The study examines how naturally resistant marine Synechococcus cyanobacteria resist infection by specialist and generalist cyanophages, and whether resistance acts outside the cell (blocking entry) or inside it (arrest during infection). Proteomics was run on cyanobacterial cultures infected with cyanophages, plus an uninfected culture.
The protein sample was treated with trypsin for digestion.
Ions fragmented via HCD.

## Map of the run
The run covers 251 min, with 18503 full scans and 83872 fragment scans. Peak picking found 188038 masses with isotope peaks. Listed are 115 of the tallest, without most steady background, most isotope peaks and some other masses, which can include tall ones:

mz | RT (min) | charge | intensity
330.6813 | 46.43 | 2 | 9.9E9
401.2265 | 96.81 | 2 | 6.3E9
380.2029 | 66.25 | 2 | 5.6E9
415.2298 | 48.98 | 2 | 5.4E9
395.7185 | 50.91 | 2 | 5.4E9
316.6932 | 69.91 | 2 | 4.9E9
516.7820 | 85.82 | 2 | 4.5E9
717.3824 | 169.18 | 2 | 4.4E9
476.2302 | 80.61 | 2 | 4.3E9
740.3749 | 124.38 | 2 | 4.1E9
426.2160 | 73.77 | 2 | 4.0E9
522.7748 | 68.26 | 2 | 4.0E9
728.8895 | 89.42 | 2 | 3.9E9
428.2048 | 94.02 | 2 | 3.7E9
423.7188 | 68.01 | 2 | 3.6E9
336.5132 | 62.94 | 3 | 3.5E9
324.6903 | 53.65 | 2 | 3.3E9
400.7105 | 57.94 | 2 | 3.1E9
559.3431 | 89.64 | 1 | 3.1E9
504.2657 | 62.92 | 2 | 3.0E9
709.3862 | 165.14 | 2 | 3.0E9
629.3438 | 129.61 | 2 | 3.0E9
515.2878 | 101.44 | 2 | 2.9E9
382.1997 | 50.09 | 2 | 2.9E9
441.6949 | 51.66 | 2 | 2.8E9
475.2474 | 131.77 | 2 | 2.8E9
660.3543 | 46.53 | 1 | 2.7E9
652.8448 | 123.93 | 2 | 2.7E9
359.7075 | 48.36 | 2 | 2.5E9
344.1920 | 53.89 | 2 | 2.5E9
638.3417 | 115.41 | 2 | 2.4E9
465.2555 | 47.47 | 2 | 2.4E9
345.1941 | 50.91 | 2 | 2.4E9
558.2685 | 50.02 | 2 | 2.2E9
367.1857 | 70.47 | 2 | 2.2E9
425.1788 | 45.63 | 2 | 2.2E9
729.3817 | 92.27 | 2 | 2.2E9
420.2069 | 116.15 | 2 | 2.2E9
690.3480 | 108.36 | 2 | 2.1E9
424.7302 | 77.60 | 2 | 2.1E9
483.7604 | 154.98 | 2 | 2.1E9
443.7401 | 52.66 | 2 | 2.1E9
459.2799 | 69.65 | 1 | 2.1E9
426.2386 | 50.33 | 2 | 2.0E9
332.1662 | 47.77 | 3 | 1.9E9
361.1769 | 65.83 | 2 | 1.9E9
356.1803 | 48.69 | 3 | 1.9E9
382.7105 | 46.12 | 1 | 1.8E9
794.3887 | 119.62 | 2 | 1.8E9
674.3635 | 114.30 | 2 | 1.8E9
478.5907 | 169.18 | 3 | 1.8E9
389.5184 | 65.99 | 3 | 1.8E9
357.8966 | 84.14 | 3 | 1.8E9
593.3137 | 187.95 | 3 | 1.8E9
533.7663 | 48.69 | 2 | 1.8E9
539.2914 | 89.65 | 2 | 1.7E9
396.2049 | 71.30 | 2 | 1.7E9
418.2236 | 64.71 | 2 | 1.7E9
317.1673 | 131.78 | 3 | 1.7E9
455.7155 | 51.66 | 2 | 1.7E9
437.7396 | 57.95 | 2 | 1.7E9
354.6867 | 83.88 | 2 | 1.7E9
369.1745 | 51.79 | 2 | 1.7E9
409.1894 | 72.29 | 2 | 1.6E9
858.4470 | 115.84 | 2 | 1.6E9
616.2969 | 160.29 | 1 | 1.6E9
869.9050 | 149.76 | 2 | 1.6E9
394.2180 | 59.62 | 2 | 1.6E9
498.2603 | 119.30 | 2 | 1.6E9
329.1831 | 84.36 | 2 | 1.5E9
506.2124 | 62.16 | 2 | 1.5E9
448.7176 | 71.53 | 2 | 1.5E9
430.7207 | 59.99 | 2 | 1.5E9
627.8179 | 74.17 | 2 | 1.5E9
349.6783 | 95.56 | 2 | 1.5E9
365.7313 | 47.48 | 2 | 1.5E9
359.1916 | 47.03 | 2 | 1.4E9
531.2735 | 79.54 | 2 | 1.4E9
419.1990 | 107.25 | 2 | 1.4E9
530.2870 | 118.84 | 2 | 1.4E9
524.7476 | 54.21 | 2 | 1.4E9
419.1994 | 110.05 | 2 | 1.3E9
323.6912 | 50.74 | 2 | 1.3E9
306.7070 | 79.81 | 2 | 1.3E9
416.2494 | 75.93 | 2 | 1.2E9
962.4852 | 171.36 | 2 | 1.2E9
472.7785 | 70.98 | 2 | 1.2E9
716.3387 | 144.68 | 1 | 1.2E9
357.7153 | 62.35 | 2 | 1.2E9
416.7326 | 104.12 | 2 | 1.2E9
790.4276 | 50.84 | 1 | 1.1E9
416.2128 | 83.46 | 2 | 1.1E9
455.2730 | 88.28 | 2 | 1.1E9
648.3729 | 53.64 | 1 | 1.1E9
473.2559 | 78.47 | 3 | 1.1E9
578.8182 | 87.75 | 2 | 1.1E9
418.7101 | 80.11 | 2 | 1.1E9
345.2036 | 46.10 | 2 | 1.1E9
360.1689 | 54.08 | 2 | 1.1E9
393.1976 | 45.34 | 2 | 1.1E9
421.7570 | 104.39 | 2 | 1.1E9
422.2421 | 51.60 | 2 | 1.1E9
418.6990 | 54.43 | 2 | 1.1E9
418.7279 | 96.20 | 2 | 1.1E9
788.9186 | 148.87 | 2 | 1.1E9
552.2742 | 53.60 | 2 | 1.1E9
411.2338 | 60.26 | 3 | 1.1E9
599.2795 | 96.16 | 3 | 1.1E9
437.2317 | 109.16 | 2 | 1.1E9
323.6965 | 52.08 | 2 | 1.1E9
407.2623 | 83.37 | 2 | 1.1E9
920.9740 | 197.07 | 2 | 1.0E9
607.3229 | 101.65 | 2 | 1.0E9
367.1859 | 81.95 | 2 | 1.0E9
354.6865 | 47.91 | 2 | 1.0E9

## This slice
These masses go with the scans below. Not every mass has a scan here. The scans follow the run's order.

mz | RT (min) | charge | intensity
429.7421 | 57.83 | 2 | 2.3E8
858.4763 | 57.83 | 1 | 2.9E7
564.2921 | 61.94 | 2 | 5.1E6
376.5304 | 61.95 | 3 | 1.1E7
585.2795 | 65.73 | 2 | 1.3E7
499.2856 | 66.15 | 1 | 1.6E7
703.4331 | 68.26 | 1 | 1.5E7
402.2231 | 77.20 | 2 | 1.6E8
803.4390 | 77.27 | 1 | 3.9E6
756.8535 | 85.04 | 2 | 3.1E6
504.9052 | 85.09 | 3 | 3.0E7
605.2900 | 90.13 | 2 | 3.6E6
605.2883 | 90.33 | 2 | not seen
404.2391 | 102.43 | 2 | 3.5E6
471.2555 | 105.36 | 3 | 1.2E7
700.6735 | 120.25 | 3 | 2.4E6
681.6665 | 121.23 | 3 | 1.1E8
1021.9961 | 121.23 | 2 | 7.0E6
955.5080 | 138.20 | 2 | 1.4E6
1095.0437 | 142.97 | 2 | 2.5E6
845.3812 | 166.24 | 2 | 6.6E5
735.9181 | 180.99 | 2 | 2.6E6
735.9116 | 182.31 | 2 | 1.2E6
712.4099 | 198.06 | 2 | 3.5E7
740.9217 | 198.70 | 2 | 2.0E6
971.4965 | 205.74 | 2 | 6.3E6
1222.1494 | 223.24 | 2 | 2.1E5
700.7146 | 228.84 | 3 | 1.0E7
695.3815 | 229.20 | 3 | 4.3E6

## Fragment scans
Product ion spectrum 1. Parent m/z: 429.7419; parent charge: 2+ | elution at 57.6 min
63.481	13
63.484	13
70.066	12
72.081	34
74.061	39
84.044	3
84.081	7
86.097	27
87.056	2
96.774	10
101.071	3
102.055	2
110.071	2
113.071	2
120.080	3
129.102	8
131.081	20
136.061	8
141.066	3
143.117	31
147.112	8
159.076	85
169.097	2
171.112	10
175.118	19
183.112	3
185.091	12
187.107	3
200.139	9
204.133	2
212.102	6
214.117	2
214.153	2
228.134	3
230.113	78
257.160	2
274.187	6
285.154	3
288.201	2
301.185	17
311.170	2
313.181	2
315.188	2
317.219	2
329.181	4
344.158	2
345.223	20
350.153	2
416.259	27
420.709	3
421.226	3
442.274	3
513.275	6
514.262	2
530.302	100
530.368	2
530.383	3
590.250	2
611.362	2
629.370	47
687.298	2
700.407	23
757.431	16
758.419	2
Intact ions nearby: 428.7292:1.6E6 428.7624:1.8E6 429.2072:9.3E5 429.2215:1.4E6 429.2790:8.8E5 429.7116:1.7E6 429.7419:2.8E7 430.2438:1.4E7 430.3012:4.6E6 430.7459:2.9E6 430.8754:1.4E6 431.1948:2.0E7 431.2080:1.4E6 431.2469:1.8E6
Marked peaks:
| m/z | ion |
|---|---|
| 72.081 | Imm-V |
| 74.061 | a1+ |
| 87.056 | Imm-N |
| 131.081 | a2+ |
| 141.066 | b2-H2O+ |
| 143.117 | int AV-CO |
| 159.076 | b2+ |
| 171.112 | int AV |
| 175.118 | y1+ |
| 212.102 | b3-H2O+ |
| 214.117 | int VN |
| 228.134 | int GAV |
| 230.113 | b3+ |
| 257.160 | y2-NH3+ |
| 274.187 | y2+ |
| 285.154 | int AVN |
| 301.185 | a4+ |
| 311.170 | b4-H2O+ |
| 315.188 | y6++ |
| 329.181 | b4+ |
| 345.223 | y3+ |
| 416.259 | y4+ |
| 421.226 | parent-NH3++ |
| 513.275 | y5-NH3+ |
| 514.262 | b6+ |
| 530.302 | y5+ |
| 629.370 | y6+ |
| 700.407 | y7+ |
| 757.431 | y8+ |
Candidate: TGAVNAAVR [0.99]

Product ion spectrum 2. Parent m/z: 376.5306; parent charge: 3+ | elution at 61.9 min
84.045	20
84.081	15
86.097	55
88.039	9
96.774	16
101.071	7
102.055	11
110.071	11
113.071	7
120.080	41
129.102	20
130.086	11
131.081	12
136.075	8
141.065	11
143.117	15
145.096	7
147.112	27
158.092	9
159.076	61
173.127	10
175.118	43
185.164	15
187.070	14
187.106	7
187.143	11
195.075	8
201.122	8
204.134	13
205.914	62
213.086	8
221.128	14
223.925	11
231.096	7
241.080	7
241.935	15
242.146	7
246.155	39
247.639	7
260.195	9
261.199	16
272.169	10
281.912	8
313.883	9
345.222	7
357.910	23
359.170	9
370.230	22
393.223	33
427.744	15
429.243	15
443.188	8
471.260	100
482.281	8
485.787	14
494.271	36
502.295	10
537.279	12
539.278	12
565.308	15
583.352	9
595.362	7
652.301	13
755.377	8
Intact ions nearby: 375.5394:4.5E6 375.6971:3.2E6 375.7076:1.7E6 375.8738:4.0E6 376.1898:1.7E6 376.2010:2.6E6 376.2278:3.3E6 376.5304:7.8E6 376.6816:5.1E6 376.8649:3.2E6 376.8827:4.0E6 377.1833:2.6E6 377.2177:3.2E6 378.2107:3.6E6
Marked peaks:
| m/z | ion |
|---|---|
| 86.097 | Imm-L/I |
| 88.039 | a1+ |
| 158.092 | y1-NH3+ |
| 159.076 | a2+ |
| 175.118 | y1+ |
| 187.070 | b2+ |
| 272.169 | y2+ |
| 370.230 | y6++ |
| 427.744 | y7++ |
| 471.260 | y8++ |
| 583.352 | y5+ |
Candidate: DASDRPLTPR [0.99]

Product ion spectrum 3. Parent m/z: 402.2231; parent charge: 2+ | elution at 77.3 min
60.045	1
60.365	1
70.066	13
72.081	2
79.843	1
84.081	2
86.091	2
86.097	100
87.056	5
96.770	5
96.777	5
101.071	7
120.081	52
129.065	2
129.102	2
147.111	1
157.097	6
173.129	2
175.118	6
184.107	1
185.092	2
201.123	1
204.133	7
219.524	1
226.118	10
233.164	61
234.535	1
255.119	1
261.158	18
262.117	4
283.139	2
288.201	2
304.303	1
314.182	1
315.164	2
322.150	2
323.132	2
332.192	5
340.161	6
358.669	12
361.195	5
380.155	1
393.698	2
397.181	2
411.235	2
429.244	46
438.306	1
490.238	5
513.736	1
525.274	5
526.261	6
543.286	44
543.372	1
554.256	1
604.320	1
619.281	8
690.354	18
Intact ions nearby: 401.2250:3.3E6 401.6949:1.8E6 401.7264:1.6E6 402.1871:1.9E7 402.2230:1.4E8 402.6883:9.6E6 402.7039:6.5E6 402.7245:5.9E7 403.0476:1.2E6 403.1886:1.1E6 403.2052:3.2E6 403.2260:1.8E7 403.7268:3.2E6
Marked peaks:
| m/z | ion |
|---|---|
| 70.066 | Imm-P |
| 84.081 | Imm-K-NH3 |
| 86.097 | Imm-L/I |
| 87.056 | Imm-N |
| 101.071 | Imm-Q |
| 120.081 | Imm-F |
| 129.102 | y1-H2O+ |
| 147.111 | y1+ |
| 204.133 | y2+ |
| 226.118 | int PQ |
| 233.164 | a2+ |
| 261.158 | b2+ |
| 262.117 | int FN |
| 283.139 | int PQG |
| 314.182 | y3-H2O+ |
| 315.164 | y3-NH3+ |
| 332.192 | y3+ |
| 340.161 | int NPQ |
| 397.181 | int NPQG |
| 411.235 | y4-H2O+ |
| 429.244 | y4+ |
| 526.261 | y5-NH3+ |
| 543.286 | y5+ |
| 690.354 | y6+ |
Candidate: LFNPQGK [0.99]

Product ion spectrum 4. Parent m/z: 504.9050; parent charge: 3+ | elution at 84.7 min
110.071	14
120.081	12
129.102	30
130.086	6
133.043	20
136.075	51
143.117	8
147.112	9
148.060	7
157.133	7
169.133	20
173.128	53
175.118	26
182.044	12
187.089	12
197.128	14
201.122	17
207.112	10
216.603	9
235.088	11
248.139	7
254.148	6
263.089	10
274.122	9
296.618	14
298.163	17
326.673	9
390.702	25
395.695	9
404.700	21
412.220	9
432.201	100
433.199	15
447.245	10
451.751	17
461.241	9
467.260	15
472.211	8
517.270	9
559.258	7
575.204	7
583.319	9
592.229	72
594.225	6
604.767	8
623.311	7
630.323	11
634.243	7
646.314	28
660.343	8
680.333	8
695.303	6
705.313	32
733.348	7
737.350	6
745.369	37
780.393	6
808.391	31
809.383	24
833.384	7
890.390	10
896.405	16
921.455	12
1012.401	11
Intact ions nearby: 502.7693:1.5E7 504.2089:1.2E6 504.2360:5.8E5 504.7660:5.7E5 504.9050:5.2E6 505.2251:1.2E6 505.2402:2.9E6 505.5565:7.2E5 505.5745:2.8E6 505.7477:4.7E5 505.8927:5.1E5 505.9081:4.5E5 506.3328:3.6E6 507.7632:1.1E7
Marked peaks:
| m/z | ion |
|---|---|
| 110.071 | Imm-H |
| 133.043 | Imm-C(cam) |
| 175.118 | y1+ |
| 216.603 | y3++ |
| 296.618 | y4++ |
| 395.695 | b8-H2O++ |
| 404.700 | b8++ |
| 432.201 | y3+ |
| 461.241 | b9++ |
| 575.204 | y4-NH3+ |
| 592.229 | y4+ |
| 623.311 | b5+ |
| 680.333 | b6+ |
| 705.313 | y5+ |
| 737.350 | b7+ |
| 780.393 | a8+ |
| 808.391 | b8+ |
| 890.390 | y8+ |
Candidate: HKDELGGALC(+57.02)PC(+57.02)R [0.99]

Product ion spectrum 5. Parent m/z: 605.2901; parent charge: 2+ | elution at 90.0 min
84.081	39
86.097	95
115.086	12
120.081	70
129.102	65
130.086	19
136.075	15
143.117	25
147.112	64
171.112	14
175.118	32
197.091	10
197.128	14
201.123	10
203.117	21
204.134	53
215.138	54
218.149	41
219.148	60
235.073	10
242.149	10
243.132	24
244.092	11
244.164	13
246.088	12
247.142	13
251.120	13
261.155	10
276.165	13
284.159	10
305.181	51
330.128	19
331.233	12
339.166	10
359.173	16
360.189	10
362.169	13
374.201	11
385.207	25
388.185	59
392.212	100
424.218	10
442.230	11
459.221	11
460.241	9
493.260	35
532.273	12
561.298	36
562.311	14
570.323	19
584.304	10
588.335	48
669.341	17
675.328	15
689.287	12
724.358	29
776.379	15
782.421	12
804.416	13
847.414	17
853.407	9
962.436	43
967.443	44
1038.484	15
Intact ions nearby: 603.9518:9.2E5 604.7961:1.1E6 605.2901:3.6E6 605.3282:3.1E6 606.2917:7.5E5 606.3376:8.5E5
Marked peaks:
| m/z | ion |
|---|---|
| 86.097 | Imm-L/I |
| 136.075 | Imm-Y |
| 175.118 | y1+ |
| 215.138 | a2+ |
| 243.132 | b2+ |
| 276.165 | y2+ |
| 339.166 | b3-H2O+ |
| 388.185 | y3-NH3+ |
| 561.298 | y5+ |
| 724.358 | y6+ |
| 853.407 | y7+ |
| 967.443 | y8+ |
Candidate: LENEYGVETR [0.99]

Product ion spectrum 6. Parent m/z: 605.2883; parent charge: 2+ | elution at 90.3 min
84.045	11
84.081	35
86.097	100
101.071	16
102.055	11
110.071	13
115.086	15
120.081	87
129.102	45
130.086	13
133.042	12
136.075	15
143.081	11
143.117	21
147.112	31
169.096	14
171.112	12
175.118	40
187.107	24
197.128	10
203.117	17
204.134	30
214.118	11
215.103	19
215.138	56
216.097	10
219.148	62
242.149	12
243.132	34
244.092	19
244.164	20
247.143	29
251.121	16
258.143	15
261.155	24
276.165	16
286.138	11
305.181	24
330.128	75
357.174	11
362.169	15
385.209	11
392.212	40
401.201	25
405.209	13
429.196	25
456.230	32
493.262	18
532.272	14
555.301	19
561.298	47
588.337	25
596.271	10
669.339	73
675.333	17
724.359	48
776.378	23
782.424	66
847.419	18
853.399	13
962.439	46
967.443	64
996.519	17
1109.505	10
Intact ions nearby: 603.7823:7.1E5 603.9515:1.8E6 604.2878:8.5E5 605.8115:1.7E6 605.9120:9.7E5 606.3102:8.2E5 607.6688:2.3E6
The same precursor as scan 5 and at about the same time. The peaks in common include that scan's b2+, y1+, y2+, y5+, y6+, y7+ and y8+.
Marked peaks:
| m/z | ion |
|---|---|
| 84.045 | Imm-E-H2O |
| 86.097 | Imm-L/I |
| 102.055 | Imm-E |
| 136.075 | Imm-Y |
| 175.118 | y1+ |
| 215.138 | a2+ |
| 243.132 | b2+ |
| 276.165 | y2+ |
| 286.138 | int GVE |
| 357.174 | b3+ |
| 405.209 | y3+ |
| 561.298 | y5+ |
| 724.359 | y6+ |
| 853.399 | y7+ |
| 967.443 | y8+ |
Candidate: LENEYGVETR [0.99]
Probable second peptide in the scan: VDDVINVSGHR/2 at m/z 605.81, with b2+ 215.103, b3+ 330.128, b4+ 429.196, y4+ 456.230, y5+ 555.301, y6+ 669.339, y7+ 782.424, y9+ 996.519

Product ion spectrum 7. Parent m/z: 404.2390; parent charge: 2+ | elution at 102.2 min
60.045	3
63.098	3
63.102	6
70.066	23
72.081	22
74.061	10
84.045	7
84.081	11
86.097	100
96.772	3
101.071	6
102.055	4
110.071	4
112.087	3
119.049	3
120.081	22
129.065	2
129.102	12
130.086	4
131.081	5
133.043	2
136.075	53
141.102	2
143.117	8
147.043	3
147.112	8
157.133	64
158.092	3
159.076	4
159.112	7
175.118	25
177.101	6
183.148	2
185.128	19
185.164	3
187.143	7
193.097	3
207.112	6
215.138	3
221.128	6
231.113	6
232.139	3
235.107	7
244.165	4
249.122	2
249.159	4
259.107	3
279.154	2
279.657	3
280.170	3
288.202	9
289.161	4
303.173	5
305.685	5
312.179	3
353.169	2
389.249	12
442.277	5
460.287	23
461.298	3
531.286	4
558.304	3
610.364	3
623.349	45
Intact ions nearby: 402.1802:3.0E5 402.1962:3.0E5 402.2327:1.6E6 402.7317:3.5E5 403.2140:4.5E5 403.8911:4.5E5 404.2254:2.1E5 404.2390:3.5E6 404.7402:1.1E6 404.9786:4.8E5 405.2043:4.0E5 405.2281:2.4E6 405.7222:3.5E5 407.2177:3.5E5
Marked peaks:
| m/z | ion |
|---|---|
| 74.061 | Imm-T |
| 86.097 | Imm-L/I |
| 112.087 | Imm-R-NH3 |
| 136.075 | Imm-Y |
| 157.133 | a2+ |
| 158.092 | y1-NH3+ |
| 175.118 | y1+ |
| 185.128 | b2+ |
| 187.143 | int TI-CO |
| 207.112 | int YA-CO |
| 215.138 | int TI |
| 235.107 | int YA |
| 288.202 | y2+ |
| 303.173 | y5-H2O++ |
| 312.179 | y5++ |
| 389.249 | y3+ |
| 442.277 | y4-H2O+ |
| 460.287 | y4+ |
| 623.349 | y5+ |
Candidate: ALYATIR [0.95]

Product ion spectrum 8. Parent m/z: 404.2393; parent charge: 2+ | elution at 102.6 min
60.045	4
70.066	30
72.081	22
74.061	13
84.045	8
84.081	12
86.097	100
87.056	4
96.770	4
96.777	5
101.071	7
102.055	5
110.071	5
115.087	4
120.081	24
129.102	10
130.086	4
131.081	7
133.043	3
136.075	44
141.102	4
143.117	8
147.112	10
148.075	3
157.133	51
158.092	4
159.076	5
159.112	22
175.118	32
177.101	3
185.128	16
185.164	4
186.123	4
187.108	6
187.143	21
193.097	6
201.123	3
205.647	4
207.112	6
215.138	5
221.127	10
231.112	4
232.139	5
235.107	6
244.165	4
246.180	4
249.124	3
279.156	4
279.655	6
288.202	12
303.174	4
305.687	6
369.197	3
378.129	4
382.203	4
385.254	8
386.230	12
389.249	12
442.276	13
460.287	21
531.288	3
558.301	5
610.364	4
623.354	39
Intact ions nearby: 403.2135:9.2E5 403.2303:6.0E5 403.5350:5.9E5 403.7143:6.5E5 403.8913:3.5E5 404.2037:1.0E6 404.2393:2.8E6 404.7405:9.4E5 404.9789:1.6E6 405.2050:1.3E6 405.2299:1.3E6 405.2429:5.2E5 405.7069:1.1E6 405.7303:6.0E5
Same precursor as scan 7 and at about the same time. Recurring here: that scan's b2+, y1+, y2+, y3+, y4+ and y5+.
Marked peaks:
| m/z | ion |
|---|---|
| 74.061 | Imm-T |
| 86.097 | Imm-L/I |
| 136.075 | Imm-Y |
| 157.133 | a2+ |
| 158.092 | y1-NH3+ |
| 175.118 | y1+ |
| 185.128 | b2+ |
| 187.143 | int TI-CO |
| 207.112 | int YA-CO |
| 215.138 | int TI |
| 235.107 | int YA |
| 288.202 | y2+ |
| 303.174 | y5-H2O++ |
| 389.249 | y3+ |
| 442.276 | y4-H2O+ |
| 460.287 | y4+ |
| 623.354 | y5+ |
Candidate: ALYATIR [0.95]

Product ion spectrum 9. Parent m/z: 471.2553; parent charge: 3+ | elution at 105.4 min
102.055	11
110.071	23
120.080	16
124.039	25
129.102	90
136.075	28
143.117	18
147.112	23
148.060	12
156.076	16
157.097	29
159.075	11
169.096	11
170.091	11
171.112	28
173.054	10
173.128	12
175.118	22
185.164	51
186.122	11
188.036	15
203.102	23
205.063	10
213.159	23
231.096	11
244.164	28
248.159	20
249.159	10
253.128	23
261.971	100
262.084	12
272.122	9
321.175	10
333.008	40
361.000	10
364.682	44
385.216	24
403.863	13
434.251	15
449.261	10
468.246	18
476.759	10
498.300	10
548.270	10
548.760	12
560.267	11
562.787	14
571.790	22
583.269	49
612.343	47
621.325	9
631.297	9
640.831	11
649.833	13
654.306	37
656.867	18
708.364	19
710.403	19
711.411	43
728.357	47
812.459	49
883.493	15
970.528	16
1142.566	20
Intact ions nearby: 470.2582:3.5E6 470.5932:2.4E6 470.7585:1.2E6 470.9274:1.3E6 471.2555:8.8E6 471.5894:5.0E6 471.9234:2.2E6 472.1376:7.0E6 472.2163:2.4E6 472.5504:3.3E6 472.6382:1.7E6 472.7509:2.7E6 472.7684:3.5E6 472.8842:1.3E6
Marked peaks:
| m/z | ion |
|---|---|
| 110.071 | Imm-H |
| 129.102 | y1-H2O+ |
| 143.117 | a2+ |
| 147.112 | y1+ |
| 171.112 | b2+ |
| 248.159 | y2+ |
| 272.122 | int VGD |
| 385.216 | y3+ |
| 476.759 | y9-H2O++ |
| 498.300 | y4+ |
| 562.787 | y11-H2O++ |
| 571.790 | y11++ |
| 612.343 | y5+ |
| 621.325 | y12++ |
| 640.831 | y13-H2O++ |
| 649.833 | y13++ |
| 711.411 | y6+ |
| 812.459 | y7+ |
| 883.493 | y8+ |
| 970.528 | y9+ |
| 1142.566 | y11+ |
Candidate: LGVGDSATVNLHTK [0.99]

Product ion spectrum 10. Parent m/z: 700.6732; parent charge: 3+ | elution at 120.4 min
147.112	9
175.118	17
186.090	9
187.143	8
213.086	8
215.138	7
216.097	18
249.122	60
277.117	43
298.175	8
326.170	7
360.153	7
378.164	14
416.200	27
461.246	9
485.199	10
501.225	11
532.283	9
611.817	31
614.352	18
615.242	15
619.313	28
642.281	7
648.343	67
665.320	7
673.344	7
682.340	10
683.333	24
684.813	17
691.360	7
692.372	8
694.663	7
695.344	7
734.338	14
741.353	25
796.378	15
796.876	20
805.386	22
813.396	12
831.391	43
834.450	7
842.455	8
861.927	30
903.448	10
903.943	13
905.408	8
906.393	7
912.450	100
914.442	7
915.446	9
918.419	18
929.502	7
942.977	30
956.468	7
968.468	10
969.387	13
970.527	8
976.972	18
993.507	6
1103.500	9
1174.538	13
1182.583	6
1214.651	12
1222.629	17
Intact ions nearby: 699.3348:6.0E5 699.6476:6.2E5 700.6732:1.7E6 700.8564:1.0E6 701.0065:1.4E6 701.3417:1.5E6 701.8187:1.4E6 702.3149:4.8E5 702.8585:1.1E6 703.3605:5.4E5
Marked peaks:
| m/z | ion |
|---|---|
| 175.118 | y1+ |
| 187.143 | int TL-CO |
| 213.086 | int PD |
| 215.138 | int TL |
| 216.097 | int QS |
| 249.122 | a2+ |
| 277.117 | b2+ |
| 360.153 | b3-H2O+ |
| 378.164 | b3+ |
| 416.200 | y8++ |
| 461.246 | y4+ |
| 532.283 | y5+ |
| 619.313 | b5+ |
| 684.813 | y13++ |
| 694.663 | parent-H2O+++ |
| 734.338 | y7+ |
| 741.353 | b13++ |
| 796.378 | y15-H2O++ |
| 796.876 | y15-NH3++ |
| 805.386 | y15++ |
| 831.391 | y8+ |
| 861.927 | y16++ |
| 903.448 | y17-H2O++ |
| 903.943 | y17-NH3++ |
| 912.450 | y17++ |
| 918.419 | y9+ |
| 968.468 | y18-NH3++ |
| 976.972 | y18++ |
| 1103.500 | y11+ |
| 1174.538 | y12+ |
| 1182.583 | b10+ |
Candidate: FETLQLH(+57.02)AGQSPDSATNAR [0.90]

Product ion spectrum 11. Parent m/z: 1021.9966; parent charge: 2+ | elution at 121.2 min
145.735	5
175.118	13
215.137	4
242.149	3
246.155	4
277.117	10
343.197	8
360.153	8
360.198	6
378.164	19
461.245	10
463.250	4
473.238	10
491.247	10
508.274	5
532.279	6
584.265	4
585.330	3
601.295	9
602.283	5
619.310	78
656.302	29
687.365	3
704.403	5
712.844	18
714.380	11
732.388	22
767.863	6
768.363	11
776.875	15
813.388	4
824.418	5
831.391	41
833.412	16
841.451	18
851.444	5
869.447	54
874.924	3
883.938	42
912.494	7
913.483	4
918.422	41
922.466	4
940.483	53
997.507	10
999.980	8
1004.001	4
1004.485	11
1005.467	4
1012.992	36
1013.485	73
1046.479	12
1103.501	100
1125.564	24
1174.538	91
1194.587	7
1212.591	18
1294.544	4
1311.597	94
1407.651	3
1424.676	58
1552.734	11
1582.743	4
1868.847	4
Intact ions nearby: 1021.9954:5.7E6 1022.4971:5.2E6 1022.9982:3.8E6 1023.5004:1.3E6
Compared with scan 10, the neutral mass is about 57.02 Da lighter. Shared peaks include scan 10's b5+, y1+, y4+, y5+, y8+, y9+, y11+ and y12+. Shifted by that mass, divided by the ion's charge: that scan's b10+ to 1125.564, b13++ to 712.844, y13++ to 656.302, y15++ to 776.875, y16++ to 833.412.
Marked peaks:
| m/z | ion |
|---|---|
| 175.118 | y1+ |
| 215.137 | int TL |
| 242.149 | int LQ |
| 246.155 | y2+ |
| 277.117 | b2+ |
| 343.197 | int TLQ |
| 360.153 | b3-H2O+ |
| 360.198 | y3+ |
| 378.164 | b3+ |
| 461.245 | y4+ |
| 463.250 | a4+ |
| 473.238 | b4-H2O+ |
| 491.247 | b4+ |
| 532.279 | y5+ |
| 601.295 | b5-H2O+ |
| 602.283 | b5-NH3+ |
| 619.310 | b5+ |
| 656.302 | y13++ |
| 712.844 | b13++ |
| 714.380 | b6-H2O+ |
| 732.388 | b6+ |
| 767.863 | y15-H2O++ |
| 768.363 | y15-NH3++ |
| 776.875 | y15++ |
| 813.388 | y8-H2O+ |
| 831.391 | y8+ |
| 833.412 | y16++ |
| 841.451 | a7+ |
| 851.444 | b7-H2O+ |
| 869.447 | b7+ |
| 883.938 | y17++ |
| 912.494 | a8+ |
| 918.422 | y9+ |
| 922.466 | b8-H2O+ |
| 940.483 | b8+ |
| 997.507 | b9+ |
| 1012.992 | parent-H2O++ |
| 1013.485 | parent-NH3++ |
| 1046.479 | y10+ |
| 1103.501 | y11+ |
| 1125.564 | b10+ |
| 1174.538 | y12+ |
| 1194.587 | b11-H2O+ |
| 1212.591 | b11+ |
| 1311.597 | y13+ |
| 1407.651 | b13-NH3+ |
| 1424.676 | b13+ |
| 1552.734 | y15+ |
| 1582.743 | b15+ |
Candidate: FETLQLHAGQSPDSATNAR [0.99]

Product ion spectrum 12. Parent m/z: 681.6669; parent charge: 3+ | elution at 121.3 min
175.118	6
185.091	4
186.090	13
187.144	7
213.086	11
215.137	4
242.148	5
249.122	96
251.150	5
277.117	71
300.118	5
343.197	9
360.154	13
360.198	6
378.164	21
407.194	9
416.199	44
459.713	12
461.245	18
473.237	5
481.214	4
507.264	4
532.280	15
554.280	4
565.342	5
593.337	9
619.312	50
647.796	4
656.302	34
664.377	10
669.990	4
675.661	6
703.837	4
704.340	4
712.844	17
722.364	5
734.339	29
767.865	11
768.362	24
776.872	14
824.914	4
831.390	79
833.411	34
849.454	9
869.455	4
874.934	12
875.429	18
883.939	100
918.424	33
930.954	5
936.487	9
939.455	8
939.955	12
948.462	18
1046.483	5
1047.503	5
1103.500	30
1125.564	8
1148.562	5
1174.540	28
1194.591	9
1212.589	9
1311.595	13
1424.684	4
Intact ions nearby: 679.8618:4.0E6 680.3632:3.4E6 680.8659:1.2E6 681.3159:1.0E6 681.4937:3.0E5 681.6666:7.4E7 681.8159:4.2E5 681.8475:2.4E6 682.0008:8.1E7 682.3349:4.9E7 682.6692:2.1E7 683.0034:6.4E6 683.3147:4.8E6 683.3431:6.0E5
Same neutral mass as scan 11, in a different charge state and at about the same time. Shared peaks include that scan's y10+, y11+, y12+, y13+, y13++, y15++, y16++ and y17++.
Marked peaks:
| m/z | ion |
|---|---|
| 175.118 | y1+ |
| 185.091 | int SP |
| 187.144 | int TL-CO |
| 213.086 | int PD |
| 215.137 | int TL |
| 242.148 | int LQ |
| 249.122 | a2+ |
| 251.150 | int LH |
| 277.117 | b2+ |
| 300.118 | int SPD |
| 343.197 | int TLQ |
| 360.154 | b3-H2O+ |
| 360.198 | y3+ |
| 378.164 | b3+ |
| 407.194 | y8-H2O++ |
| 416.199 | y8++ |
| 459.713 | y9++ |
| 461.245 | y4+ |
| 473.237 | b4-H2O+ |
| 532.280 | y5+ |
| 554.280 | b10-H2O++ |
| 619.312 | b5+ |
| 647.796 | y13-NH3++ |
| 656.302 | y13++ |
| 675.661 | parent-H2O+++ |
| 703.837 | b13-H2O++ |
| 704.340 | b13-H2O++ isotope |
| 712.844 | b13++ |
| 734.339 | y7+ |
| 767.865 | y15-H2O++ |
| 768.362 | y15-NH3++ |
| 776.872 | y15++ |
| 831.390 | y8+ |
| 833.411 | y16++ |
| 869.455 | b7+ |
| 874.934 | y17-H2O++ |
| 875.429 | y17-NH3++ |
| 883.939 | y17++ |
| 918.424 | y9+ |
| 939.455 | y18-H2O++ |
| 939.955 | y18-NH3++ |
| 948.462 | y18++ |
| 1046.483 | y10+ |
| 1103.500 | y11+ |
| 1125.564 | b10+ |
| 1174.540 | y12+ |
| 1194.591 | b11-H2O+ |
| 1212.589 | b11+ |
| 1311.595 | y13+ |
| 1424.684 | b13+ |
Candidate: FETLQLHAGQSPDSATNAR [0.99]

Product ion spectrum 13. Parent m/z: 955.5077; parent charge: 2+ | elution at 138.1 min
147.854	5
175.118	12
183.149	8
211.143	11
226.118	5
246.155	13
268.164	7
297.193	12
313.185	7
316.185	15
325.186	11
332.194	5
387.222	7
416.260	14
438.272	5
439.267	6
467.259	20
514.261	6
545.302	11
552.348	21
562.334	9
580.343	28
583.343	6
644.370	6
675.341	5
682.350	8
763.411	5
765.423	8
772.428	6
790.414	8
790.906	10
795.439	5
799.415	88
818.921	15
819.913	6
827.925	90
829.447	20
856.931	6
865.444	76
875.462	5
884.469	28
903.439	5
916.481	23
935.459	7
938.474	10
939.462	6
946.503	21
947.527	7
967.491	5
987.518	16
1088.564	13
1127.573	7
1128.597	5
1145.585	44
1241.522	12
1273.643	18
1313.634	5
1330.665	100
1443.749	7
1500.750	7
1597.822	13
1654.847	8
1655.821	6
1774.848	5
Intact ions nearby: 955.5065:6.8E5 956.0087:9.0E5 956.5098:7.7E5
Marked peaks:
| m/z | ion |
|---|---|
| 175.118 | y1+ |
| 246.155 | y2+ |
| 268.164 | int IGP |
| 313.185 | b4+ |
| 325.186 | int IGPG |
| 416.260 | y4+ |
| 439.267 | a6+ |
| 467.259 | b6+ |
| 545.302 | y5+ |
| 552.348 | a7+ |
| 562.334 | b7-H2O+ |
| 580.343 | b7+ |
| 644.370 | y6+ |
| 765.423 | b9+ |
| 772.428 | y8+ |
| 790.414 | y18-H2O++ |
| 790.906 | y18-NH3++ |
| 799.415 | y18++ |
| 818.921 | y19-H2O++ |
| 827.925 | y19++ |
| 829.447 | y9+ |
| 875.462 | y20-H2O++ |
| 884.469 | y20++ |
| 916.481 | y10+ |
| 946.503 | parent-H2O++ |
| 987.518 | y11+ |
| 1088.564 | y12+ |
| 1127.573 | y13-H2O+ |
| 1145.585 | y13+ |
| 1273.643 | y14+ |
| 1313.634 | y15-NH3+ |
| 1330.665 | y15+ |
| 1443.749 | y16+ |
| 1597.822 | y18+ |
| 1654.847 | y19+ |
Candidate: AAIGPGIGQGTASGGAVEGIAR [0.99]

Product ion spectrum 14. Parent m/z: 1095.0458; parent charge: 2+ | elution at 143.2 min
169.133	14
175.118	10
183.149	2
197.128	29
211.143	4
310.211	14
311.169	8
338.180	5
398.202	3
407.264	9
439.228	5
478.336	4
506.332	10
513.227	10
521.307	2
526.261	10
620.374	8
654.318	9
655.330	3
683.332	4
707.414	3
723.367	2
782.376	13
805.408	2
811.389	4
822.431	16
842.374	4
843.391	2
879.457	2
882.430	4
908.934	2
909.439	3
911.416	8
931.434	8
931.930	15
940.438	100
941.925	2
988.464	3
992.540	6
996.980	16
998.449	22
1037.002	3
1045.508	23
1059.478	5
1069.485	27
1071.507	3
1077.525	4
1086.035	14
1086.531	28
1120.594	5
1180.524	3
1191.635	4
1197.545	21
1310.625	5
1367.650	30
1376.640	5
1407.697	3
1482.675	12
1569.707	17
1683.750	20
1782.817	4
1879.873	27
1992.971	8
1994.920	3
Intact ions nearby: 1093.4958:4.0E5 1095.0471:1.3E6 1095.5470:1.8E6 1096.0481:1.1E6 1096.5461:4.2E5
Marked peaks:
| m/z | ion |
|---|---|
| 169.133 | a2+ |
| 175.118 | y1+ |
| 183.149 | int PL-CO |
| 197.128 | b2+ |
| 211.143 | int PL |
| 310.211 | b3+ |
| 311.169 | int PVN |
| 338.180 | y2+ |
| 398.202 | int PVNS |
| 407.264 | b4+ |
| 439.228 | y3+ |
| 478.336 | a5+ |
| 506.332 | b5+ |
| 513.227 | int PVNSD |
| 521.307 | int PLPVN |
| 526.261 | y4+ |
| 620.374 | b6+ |
| 654.318 | y5+ |
| 782.376 | y6+ |
| 805.408 | b8-NH3+ |
| 822.431 | b8+ |
| 842.374 | y15++ |
| 879.457 | b9+ |
| 911.416 | y7+ |
| 931.434 | y17-H2O++ |
| 931.930 | y17-NH3++ |
| 940.438 | y17++ |
| 988.464 | y18-NH3++ |
| 992.540 | b10+ |
| 996.980 | y18++ |
| 998.449 | y8+ |
| 1037.002 | y19-NH3++ |
| 1045.508 | y19++ |
| 1069.485 | y9+ |
| 1086.035 | parent-H2O++ |
| 1086.531 | parent-NH3++ |
| 1120.594 | b11+ |
| 1180.524 | y10-NH3+ |
| 1191.635 | b12+ |
| 1197.545 | y10+ |
| 1310.625 | y11+ |
| 1367.650 | y12+ |
| 1407.697 | b14+ |
| 1482.675 | y13+ |
| 1569.707 | y14+ |
| 1683.750 | y15+ |
| 1782.817 | y16+ |
| 1879.873 | y17+ |
Candidate: VPLPVNSDGLQASEQQSTYR [0.99]

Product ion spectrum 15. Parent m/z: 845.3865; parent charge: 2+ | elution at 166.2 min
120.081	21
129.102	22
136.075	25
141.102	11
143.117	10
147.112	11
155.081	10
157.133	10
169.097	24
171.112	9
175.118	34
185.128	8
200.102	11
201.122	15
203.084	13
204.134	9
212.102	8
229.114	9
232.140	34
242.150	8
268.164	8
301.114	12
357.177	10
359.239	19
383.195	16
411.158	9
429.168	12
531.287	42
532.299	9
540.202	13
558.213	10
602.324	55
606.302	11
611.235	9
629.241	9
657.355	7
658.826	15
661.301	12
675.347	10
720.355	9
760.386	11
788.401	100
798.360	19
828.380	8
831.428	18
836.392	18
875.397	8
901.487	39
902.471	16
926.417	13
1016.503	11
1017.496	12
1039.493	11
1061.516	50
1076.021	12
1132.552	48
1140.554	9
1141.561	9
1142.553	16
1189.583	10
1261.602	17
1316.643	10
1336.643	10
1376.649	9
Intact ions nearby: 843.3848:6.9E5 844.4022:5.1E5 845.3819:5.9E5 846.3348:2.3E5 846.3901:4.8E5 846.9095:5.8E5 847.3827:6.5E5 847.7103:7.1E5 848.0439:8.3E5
Marked peaks:
| m/z | ion |
|---|---|
| 157.133 | int LA-CO |
| 175.118 | y1+ |
| 185.128 | int LA |
| 200.102 | b3+ |
| 301.114 | int AGGD |
| 357.177 | int AGDL |
| 359.239 | y3+ |
| 411.158 | b6-H2O+ |
| 429.168 | b6+ |
| 531.287 | y5+ |
| 540.202 | b7-H2O+ |
| 558.213 | b7+ |
| 602.324 | y6+ |
| 611.235 | b8-H2O+ |
| 788.401 | y7+ |
| 901.487 | y8+ |
| 1061.516 | y9+ |
| 1132.552 | y10+ |
| 1261.602 | y11+ |
Candidate: AGAGGDEAC(+57.02)IWAGDLAR [0.99]

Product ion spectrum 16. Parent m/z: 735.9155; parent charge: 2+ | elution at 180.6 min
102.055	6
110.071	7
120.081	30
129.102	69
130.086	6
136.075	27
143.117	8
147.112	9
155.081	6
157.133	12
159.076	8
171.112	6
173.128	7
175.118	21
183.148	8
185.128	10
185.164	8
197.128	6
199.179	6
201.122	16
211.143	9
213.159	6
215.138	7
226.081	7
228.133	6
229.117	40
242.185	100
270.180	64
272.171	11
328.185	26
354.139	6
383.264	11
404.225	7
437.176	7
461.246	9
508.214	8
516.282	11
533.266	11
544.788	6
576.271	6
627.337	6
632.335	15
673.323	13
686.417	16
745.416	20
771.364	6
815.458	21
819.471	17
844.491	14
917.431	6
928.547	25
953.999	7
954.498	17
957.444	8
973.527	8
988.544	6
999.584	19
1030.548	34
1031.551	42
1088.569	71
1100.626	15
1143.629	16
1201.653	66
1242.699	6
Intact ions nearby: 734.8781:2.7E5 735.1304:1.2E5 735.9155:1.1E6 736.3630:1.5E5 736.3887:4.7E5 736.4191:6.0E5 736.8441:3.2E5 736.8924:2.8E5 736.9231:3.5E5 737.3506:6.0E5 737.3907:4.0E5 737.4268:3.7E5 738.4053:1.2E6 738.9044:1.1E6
Marked peaks:
| m/z | ion |
|---|---|
| 102.055 | Imm-E |
| 175.118 | y1+ |
| 201.122 | a2+ |
| 229.117 | b2+ |
| 270.180 | int VLG |
| 328.185 | b3+ |
| 404.225 | y3+ |
| 533.266 | y4+ |
| 627.337 | b6+ |
| 632.335 | y5+ |
| 745.416 | y6+ |
| 844.491 | y7+ |
| 973.527 | y8+ |
| 1030.548 | y9+ |
| 1031.551 | y9+ isotope |
| 1143.629 | y10+ |
| 1242.699 | y11+ |
Candidate: VEVLGEVLVETQR [0.90]
Probable second peptide in the scan: ENQTALEALDIVR/2 at m/z 736.39, with y6+ 686.417, y7+ 815.458, y8+ 928.547, y9+ 999.584, y10+ 1100.626

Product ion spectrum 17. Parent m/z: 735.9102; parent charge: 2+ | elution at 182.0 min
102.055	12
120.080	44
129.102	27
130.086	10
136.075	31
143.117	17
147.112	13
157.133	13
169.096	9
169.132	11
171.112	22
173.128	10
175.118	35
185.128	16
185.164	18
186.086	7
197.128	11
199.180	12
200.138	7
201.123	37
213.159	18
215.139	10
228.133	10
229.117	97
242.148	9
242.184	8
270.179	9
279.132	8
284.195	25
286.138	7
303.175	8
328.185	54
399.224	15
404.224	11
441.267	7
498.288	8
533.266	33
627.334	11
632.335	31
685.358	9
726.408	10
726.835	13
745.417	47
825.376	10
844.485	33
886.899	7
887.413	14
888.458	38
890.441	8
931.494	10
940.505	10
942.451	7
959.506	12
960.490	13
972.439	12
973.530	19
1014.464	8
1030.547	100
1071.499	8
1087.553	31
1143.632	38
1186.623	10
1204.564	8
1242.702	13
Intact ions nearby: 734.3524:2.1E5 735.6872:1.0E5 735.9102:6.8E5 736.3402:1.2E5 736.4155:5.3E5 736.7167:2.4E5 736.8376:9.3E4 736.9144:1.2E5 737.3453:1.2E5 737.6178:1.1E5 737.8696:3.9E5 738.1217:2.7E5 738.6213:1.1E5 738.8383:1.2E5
The same precursor as scan 16. The peaks in common include scan 16's y4+, y5+, y6+, y7+, y8+, y9+, y10+ and y11+.
Marked peaks:
| m/z | ion |
|---|---|
| 102.055 | Imm-E |
| 143.117 | int LG-CO |
| 171.112 | int LG |
| 175.118 | y1+ |
| 185.164 | int VL-CO |
| 201.123 | a2+ |
| 213.159 | int VL |
| 229.117 | b2+ |
| 270.179 | int VLG |
| 286.138 | int GEV |
| 303.175 | y2+ |
| 328.185 | b3+ |
| 399.224 | int EVLG |
| 404.224 | y3+ |
| 441.267 | b4+ |
| 498.288 | b5+ |
| 533.266 | y4+ |
| 627.334 | b6+ |
| 632.335 | y5+ |
| 745.417 | y6+ |
| 844.485 | y7+ |
| 973.530 | y8+ |
| 1030.547 | y9+ |
| 1143.632 | y10+ |
| 1242.702 | y11+ |
Candidate: VEVLGEVLVETQR [0.99]

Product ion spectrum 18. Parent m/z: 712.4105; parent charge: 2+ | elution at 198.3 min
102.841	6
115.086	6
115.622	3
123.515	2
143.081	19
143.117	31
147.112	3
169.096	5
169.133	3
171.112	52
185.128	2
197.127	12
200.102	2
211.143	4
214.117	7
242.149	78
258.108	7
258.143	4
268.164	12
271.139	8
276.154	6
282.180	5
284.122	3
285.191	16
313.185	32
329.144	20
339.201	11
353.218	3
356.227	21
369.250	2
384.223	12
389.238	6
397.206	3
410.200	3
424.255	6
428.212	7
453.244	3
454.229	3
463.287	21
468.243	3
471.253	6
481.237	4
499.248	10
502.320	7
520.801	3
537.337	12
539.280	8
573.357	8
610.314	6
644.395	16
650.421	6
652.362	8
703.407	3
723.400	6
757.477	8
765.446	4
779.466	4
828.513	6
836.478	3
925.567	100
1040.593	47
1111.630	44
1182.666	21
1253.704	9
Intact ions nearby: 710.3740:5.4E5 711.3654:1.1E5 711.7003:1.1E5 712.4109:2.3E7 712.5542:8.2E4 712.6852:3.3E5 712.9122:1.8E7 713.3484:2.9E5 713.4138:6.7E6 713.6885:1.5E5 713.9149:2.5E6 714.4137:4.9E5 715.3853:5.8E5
Marked peaks:
| m/z | ion |
|---|---|
| 115.086 | int AA-CO |
| 143.081 | int AA |
| 143.117 | a2+ |
| 147.112 | y1+ |
| 169.096 | int PA |
| 171.112 | b2+ |
| 185.128 | int LA |
| 214.117 | int AAA |
| 242.149 | b3+ |
| 258.108 | int AAD |
| 258.143 | y2-H2O+ |
| 276.154 | y2+ |
| 282.180 | int PAI |
| 284.122 | int ADP |
| 285.191 | a4+ |
| 313.185 | b4+ |
| 329.144 | int AAAD |
| 353.218 | int PAIA |
| 356.227 | a5+ |
| 369.250 | int IAAL |
| 384.223 | b5+ |
| 389.238 | y3+ |
| 397.206 | int DPAI |
| 424.255 | int PAIAA |
| 463.287 | y9++ |
| 471.253 | a6+ |
| 481.237 | b6-H2O+ |
| 499.248 | b6+ |
| 502.320 | y4+ |
| 520.801 | y10++ |
| 537.337 | int PAIAAL |
| 573.357 | y5+ |
| 644.395 | y6+ |
| 703.407 | parent-H2O++ |
| 757.477 | y7+ |
| 828.513 | y8+ |
| 925.567 | y9+ |
| 1040.593 | y10+ |
| 1111.630 | y11+ |
| 1182.666 | y12+ |
| 1253.704 | y13+ |
Candidate: GLAAADPAIAALIEK [0.99]

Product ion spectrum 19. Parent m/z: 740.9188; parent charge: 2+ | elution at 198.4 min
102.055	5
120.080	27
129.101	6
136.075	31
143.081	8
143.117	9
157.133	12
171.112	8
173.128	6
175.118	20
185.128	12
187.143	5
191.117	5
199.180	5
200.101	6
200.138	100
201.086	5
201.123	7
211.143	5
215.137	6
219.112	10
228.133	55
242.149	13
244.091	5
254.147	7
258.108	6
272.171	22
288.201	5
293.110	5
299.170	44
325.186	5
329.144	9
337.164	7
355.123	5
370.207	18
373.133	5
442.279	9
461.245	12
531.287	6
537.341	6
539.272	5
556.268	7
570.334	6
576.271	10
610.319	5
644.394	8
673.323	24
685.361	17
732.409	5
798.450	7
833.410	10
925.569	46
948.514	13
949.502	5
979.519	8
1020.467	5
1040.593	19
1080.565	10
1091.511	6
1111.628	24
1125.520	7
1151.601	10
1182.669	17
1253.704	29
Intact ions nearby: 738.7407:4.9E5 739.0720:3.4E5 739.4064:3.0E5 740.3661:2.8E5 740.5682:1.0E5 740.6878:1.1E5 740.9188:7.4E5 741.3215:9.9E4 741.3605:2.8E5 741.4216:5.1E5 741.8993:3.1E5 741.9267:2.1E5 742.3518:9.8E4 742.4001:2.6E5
Against scan 18, the neutral mass is about 57.02 Da heavier. The peaks in common include that scan's y6+, y9+, y10+, y11+, y12+ and y13+. Shifted by that mass: that scan's b2+ to 228.133, b3+ to 299.170, b4+ to 370.207, b6+ to 556.268.
Marked peaks:
| m/z | ion |
|---|---|
| 102.055 | Imm-E |
| 129.101 | y1-H2O+ |
| 143.081 | int AA |
| 157.133 | int LA-CO |
| 185.128 | int LA |
| 200.138 | a2+ |
| 228.133 | b2+ |
| 258.108 | int AAD |
| 299.170 | b3+ |
| 329.144 | int AAAD |
| 370.207 | b4+ |
| 537.341 | int PAIAAL |
| 556.268 | b6+ |
| 644.394 | y6+ |
| 732.409 | parent-NH3++ |
| 925.569 | y9+ |
| 979.519 | b11+ |
| 1040.593 | y10+ |
| 1111.628 | y11+ |
| 1182.669 | y12+ |
| 1253.704 | y13+ |
Candidate: (+57.02)-GLAAADPAIAALIEK [0.65]

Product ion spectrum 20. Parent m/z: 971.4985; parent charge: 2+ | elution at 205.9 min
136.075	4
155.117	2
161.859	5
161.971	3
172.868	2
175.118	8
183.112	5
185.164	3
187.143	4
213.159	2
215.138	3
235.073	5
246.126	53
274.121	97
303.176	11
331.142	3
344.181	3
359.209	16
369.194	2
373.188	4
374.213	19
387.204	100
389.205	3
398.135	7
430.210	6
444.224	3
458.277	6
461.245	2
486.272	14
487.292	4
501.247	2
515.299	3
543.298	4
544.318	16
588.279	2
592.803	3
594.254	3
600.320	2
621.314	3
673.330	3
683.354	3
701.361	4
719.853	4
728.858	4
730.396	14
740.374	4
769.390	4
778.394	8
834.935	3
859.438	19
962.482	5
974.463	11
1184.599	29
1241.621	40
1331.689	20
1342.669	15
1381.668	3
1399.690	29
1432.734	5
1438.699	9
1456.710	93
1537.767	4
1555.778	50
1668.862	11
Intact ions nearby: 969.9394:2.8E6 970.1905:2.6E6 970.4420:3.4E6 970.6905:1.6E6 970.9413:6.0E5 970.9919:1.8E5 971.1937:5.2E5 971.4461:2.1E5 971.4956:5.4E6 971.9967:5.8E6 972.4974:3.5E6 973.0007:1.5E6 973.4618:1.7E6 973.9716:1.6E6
Marked peaks:
| m/z | ion |
|---|---|
| 175.118 | y1+ |
| 185.164 | int IV-CO |
| 213.159 | int IV |
| 246.126 | a2+ |
| 274.121 | b2+ |
| 303.176 | y3+ |
| 359.209 | a3+ |
| 369.194 | b3-H2O+ |
| 374.213 | y4+ |
| 387.204 | b3+ |
| 458.277 | a4+ |
| 486.272 | b4+ |
| 487.292 | y5+ |
| 515.299 | a5+ |
| 543.298 | b5+ |
| 544.318 | y6+ |
| 592.803 | y11++ |
| 600.320 | b6+ |
| 621.314 | y12++ |
| 683.354 | b7-H2O+ |
| 701.361 | b7+ |
| 719.853 | y15-H2O++ |
| 728.858 | y15++ |
| 730.396 | y7+ |
| 740.374 | b8-H2O+ |
| 769.390 | y16-H2O++ |
| 778.394 | y16++ |
| 834.935 | y17++ |
| 859.438 | y8+ |
| 962.482 | parent-H2O++ |
| 974.463 | y9+ |
| 1184.599 | y11+ |
| 1241.621 | y12+ |
| 1342.669 | y13+ |
| 1381.668 | y14-H2O+ |
| 1399.690 | y14+ |
| 1438.699 | y15-H2O+ |
| 1456.710 | y15+ |
| 1537.767 | y16-H2O+ |
| 1555.778 | y16+ |
| 1668.862 | y17+ |
Candidate: C(+57.02)LIVGGTGPLDEWGIAGAR [0.99]

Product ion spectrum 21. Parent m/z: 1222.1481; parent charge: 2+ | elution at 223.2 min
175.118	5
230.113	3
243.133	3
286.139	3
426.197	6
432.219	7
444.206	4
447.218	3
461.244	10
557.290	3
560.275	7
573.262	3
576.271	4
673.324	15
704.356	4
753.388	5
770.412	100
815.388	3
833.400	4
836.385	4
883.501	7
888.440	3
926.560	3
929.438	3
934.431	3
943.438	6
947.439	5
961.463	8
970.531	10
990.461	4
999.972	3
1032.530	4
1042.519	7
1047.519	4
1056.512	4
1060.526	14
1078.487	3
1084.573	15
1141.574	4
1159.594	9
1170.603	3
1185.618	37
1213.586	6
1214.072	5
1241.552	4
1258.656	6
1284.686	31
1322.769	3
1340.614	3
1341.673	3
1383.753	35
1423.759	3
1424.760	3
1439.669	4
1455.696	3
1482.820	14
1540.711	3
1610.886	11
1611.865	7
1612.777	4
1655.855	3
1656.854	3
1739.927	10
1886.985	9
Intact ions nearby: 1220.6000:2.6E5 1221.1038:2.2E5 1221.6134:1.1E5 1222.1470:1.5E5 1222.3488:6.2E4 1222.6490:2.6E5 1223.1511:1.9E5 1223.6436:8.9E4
Marked peaks:
| m/z | ion |
|---|---|
| 175.118 | y1+ |
| 286.139 | int DGL |
| 426.197 | b5-H2O+ |
| 432.219 | y3+ |
| 444.206 | b5+ |
| 557.290 | b6+ |
| 560.275 | y4+ |
| 704.356 | b7+ |
| 753.388 | y6-NH3+ |
| 770.412 | y6+ |
| 815.388 | b8-H2O+ |
| 833.400 | b8+ |
| 883.501 | y7+ |
| 943.438 | b9-H2O+ |
| 961.463 | b9+ |
| 970.531 | y8+ |
| 1032.530 | a10+ |
| 1042.519 | b10-H2O+ |
| 1060.526 | b10+ |
| 1084.573 | y9+ |
| 1141.574 | b11-H2O+ |
| 1159.594 | b11+ |
| 1185.618 | y10+ |
| 1258.656 | b12+ |
| 1284.686 | y11+ |
| 1383.753 | y12+ |
| 1482.820 | y13+ |
| 1610.886 | y14+ |
| 1655.855 | b16-H2O+ |
| 1656.854 | b16-NH3+ |
| 1739.927 | y15+ |
| 1886.985 | y16+ |
Candidate: LSADGLFEQVVVTNSIPIQQER [0.99]

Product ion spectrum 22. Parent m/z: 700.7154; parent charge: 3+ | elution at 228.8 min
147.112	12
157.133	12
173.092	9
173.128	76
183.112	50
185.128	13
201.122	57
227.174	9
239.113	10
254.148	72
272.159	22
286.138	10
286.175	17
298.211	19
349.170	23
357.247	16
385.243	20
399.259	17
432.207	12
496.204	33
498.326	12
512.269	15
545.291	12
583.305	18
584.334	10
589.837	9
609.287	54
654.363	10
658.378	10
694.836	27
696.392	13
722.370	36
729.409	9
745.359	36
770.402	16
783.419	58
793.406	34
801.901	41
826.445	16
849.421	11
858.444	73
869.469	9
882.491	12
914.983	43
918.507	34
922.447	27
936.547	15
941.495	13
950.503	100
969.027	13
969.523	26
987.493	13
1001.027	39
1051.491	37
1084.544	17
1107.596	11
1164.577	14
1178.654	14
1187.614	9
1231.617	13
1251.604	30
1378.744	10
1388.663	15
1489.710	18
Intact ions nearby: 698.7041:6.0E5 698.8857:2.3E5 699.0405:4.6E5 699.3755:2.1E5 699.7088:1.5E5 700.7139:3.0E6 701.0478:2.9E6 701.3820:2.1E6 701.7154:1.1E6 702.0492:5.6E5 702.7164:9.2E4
Marked peaks:
| m/z | ion |
|---|---|
| 147.112 | y1+ |
| 157.133 | int AL-CO |
| 173.092 | int TA |
| 173.128 | a2+ |
| 183.112 | b2-H2O+ |
| 185.128 | int AL |
| 201.122 | b2+ |
| 227.174 | int LL |
| 239.113 | int TH |
| 254.148 | b3-H2O+ |
| 272.159 | b3+ |
| 286.175 | int TAL |
| 298.211 | int ALL |
| 349.170 | y3+ |
| 357.247 | a4+ |
| 385.243 | b4+ |
| 399.259 | int TALL |
| 432.207 | y4-CH4SO+ |
| 496.204 | y4+ |
| 498.326 | b5+ |
| 545.291 | y5-CH4SO+ |
| 589.837 | b11++ |
| 609.287 | y5+ |
| 654.363 | b12++ |
| 658.378 | y6-CH4SO+ |
| 694.836 | y12++ |
| 722.370 | y6+ |
| 729.409 | y7-CH4SO+ |
| 745.359 | y13++ |
| 793.406 | y7+ |
| 801.901 | y14++ |
| 826.445 | y15-CH4SO++ |
| 858.444 | y15++ |
| 914.983 | y16++ |
| 918.507 | y17-CH4SO++ |
| 922.447 | y8+ |
| 936.547 | b9+ |
| 941.495 | y17-H2O++ |
| 950.503 | y17++ |
| 969.027 | y18-CH4SO++ |
| 969.523 | y18-CH4SO++ isotope |
| 987.493 | y9-CH4SO+ |
| 1001.027 | y18++ |
| 1051.491 | y9+ |
| 1164.577 | y10+ |
| 1187.614 | y11-CH4SO+ |
| 1251.604 | y11+ |
| 1378.744 | b13+ |
| 1388.663 | y12+ |
| 1489.710 | y13+ |
Candidate: VTALLITHSIEEALLM(+15.99)SDK [0.99]

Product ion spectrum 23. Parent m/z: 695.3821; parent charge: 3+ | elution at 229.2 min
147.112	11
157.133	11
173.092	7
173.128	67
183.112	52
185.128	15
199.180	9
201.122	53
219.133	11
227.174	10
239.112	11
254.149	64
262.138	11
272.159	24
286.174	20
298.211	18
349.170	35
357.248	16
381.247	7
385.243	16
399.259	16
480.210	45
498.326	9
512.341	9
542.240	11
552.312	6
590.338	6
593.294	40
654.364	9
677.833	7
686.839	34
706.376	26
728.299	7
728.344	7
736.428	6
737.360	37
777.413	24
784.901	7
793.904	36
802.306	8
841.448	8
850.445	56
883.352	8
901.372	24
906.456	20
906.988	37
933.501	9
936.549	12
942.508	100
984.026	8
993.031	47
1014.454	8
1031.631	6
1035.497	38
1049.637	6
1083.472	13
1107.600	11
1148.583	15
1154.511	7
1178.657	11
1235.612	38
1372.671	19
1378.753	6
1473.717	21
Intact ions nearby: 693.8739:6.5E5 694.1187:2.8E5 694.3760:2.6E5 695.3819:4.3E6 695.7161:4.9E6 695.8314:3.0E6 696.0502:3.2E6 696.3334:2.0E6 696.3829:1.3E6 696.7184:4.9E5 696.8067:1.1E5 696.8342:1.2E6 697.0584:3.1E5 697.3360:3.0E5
Compared with scan 22, the neutral mass is about 16.00 Da lighter. Shared peaks include that scan's b3+, b4+, b5+, b9+, b12++, b13+, y1+ and y3+. Moved by the same mass: that scan's y4+ to 480.210, y5+ to 593.294, y6+ to 706.376, y7+ to 777.413, y8+ to 906.456.
Marked peaks:
| m/z | ion |
|---|---|
| 147.112 | y1+ |
| 157.133 | int AL-CO |
| 173.092 | int TA |
| 173.128 | a2+ |
| 183.112 | b2-H2O+ |
| 185.128 | int AL |
| 199.180 | int LL-CO |
| 201.122 | b2+ |
| 227.174 | int LL |
| 239.112 | int TH |
| 254.149 | b3-H2O+ |
| 262.138 | y2+ |
| 272.159 | b3+ |
| 286.174 | int TAL |
| 298.211 | int ALL |
| 349.170 | y3+ |
| 357.248 | a4+ |
| 385.243 | b4+ |
| 399.259 | int TALL |
| 480.210 | y4+ |
| 498.326 | b5+ |
| 593.294 | y5+ |
| 654.364 | b12++ |
| 677.833 | y12-H2O++ |
| 686.839 | y12++ |
| 706.376 | y6+ |
| 737.360 | y13++ |
| 777.413 | y7+ |
| 784.901 | y14-H2O++ |
| 793.904 | y14++ |
| 841.448 | y15-H2O++ |
| 850.445 | y15++ |
| 906.456 | y8+ |
| 906.988 | y16++ |
| 933.501 | y17-H2O++ |
| 936.549 | b9+ |
| 942.508 | y17++ |
| 984.026 | y18-H2O++ |
| 993.031 | y18++ |
| 1035.497 | y9+ |
| 1049.637 | b10+ |
| 1148.583 | y10+ |
| 1235.612 | y11+ |
| 1372.671 | y12+ |
| 1378.753 | b13+ |
| 1473.717 | y13+ |
Candidate: VTALLITHSIEEALLMSDK [0.99]

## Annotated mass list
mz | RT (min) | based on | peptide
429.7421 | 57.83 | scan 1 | TGAVNAAVR
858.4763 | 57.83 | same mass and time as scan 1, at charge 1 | TGAVNAAVR
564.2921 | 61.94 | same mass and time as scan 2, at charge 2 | DASDRPLTPR
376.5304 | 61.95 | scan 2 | DASDRPLTPR
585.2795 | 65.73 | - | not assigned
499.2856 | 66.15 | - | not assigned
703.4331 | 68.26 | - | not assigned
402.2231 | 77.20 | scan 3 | LFNPQGK
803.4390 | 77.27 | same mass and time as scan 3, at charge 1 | LFNPQGK
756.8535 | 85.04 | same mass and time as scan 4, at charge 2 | HKDELGGALC(+57.02)PC(+57.02)R
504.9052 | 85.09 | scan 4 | HKDELGGALC(+57.02)PC(+57.02)R
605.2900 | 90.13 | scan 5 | LENEYGVETR
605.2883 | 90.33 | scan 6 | LENEYGVETR
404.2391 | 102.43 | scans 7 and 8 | ALYATIR
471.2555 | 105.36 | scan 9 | LGVGDSATVNLHTK
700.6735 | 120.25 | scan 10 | FETLQLH(+57.02)AGQSPDSATNAR
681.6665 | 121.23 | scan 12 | FETLQLHAGQSPDSATNAR
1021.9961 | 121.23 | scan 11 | FETLQLHAGQSPDSATNAR
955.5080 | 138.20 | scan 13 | AAIGPGIGQGTASGGAVEGIAR
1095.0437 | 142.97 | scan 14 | VPLPVNSDGLQASEQQSTYR
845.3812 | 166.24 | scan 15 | AGAGGDEAC(+57.02)IWAGDLAR
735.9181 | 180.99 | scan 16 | VEVLGEVLVETQR
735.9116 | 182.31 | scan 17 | VEVLGEVLVETQR
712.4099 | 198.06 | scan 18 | GLAAADPAIAALIEK
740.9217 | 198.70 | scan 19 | (+57.02)-GLAAADPAIAALIEK (uncertain)
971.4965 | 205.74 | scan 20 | C(+57.02)LIVGGTGPLDEWGIAGAR
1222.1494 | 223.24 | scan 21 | LSADGLFEQVVVTNSIPIQQER
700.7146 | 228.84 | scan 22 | VTALLITHSIEEALLM(+15.99)SDK
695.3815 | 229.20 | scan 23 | VTALLITHSIEEALLMSDK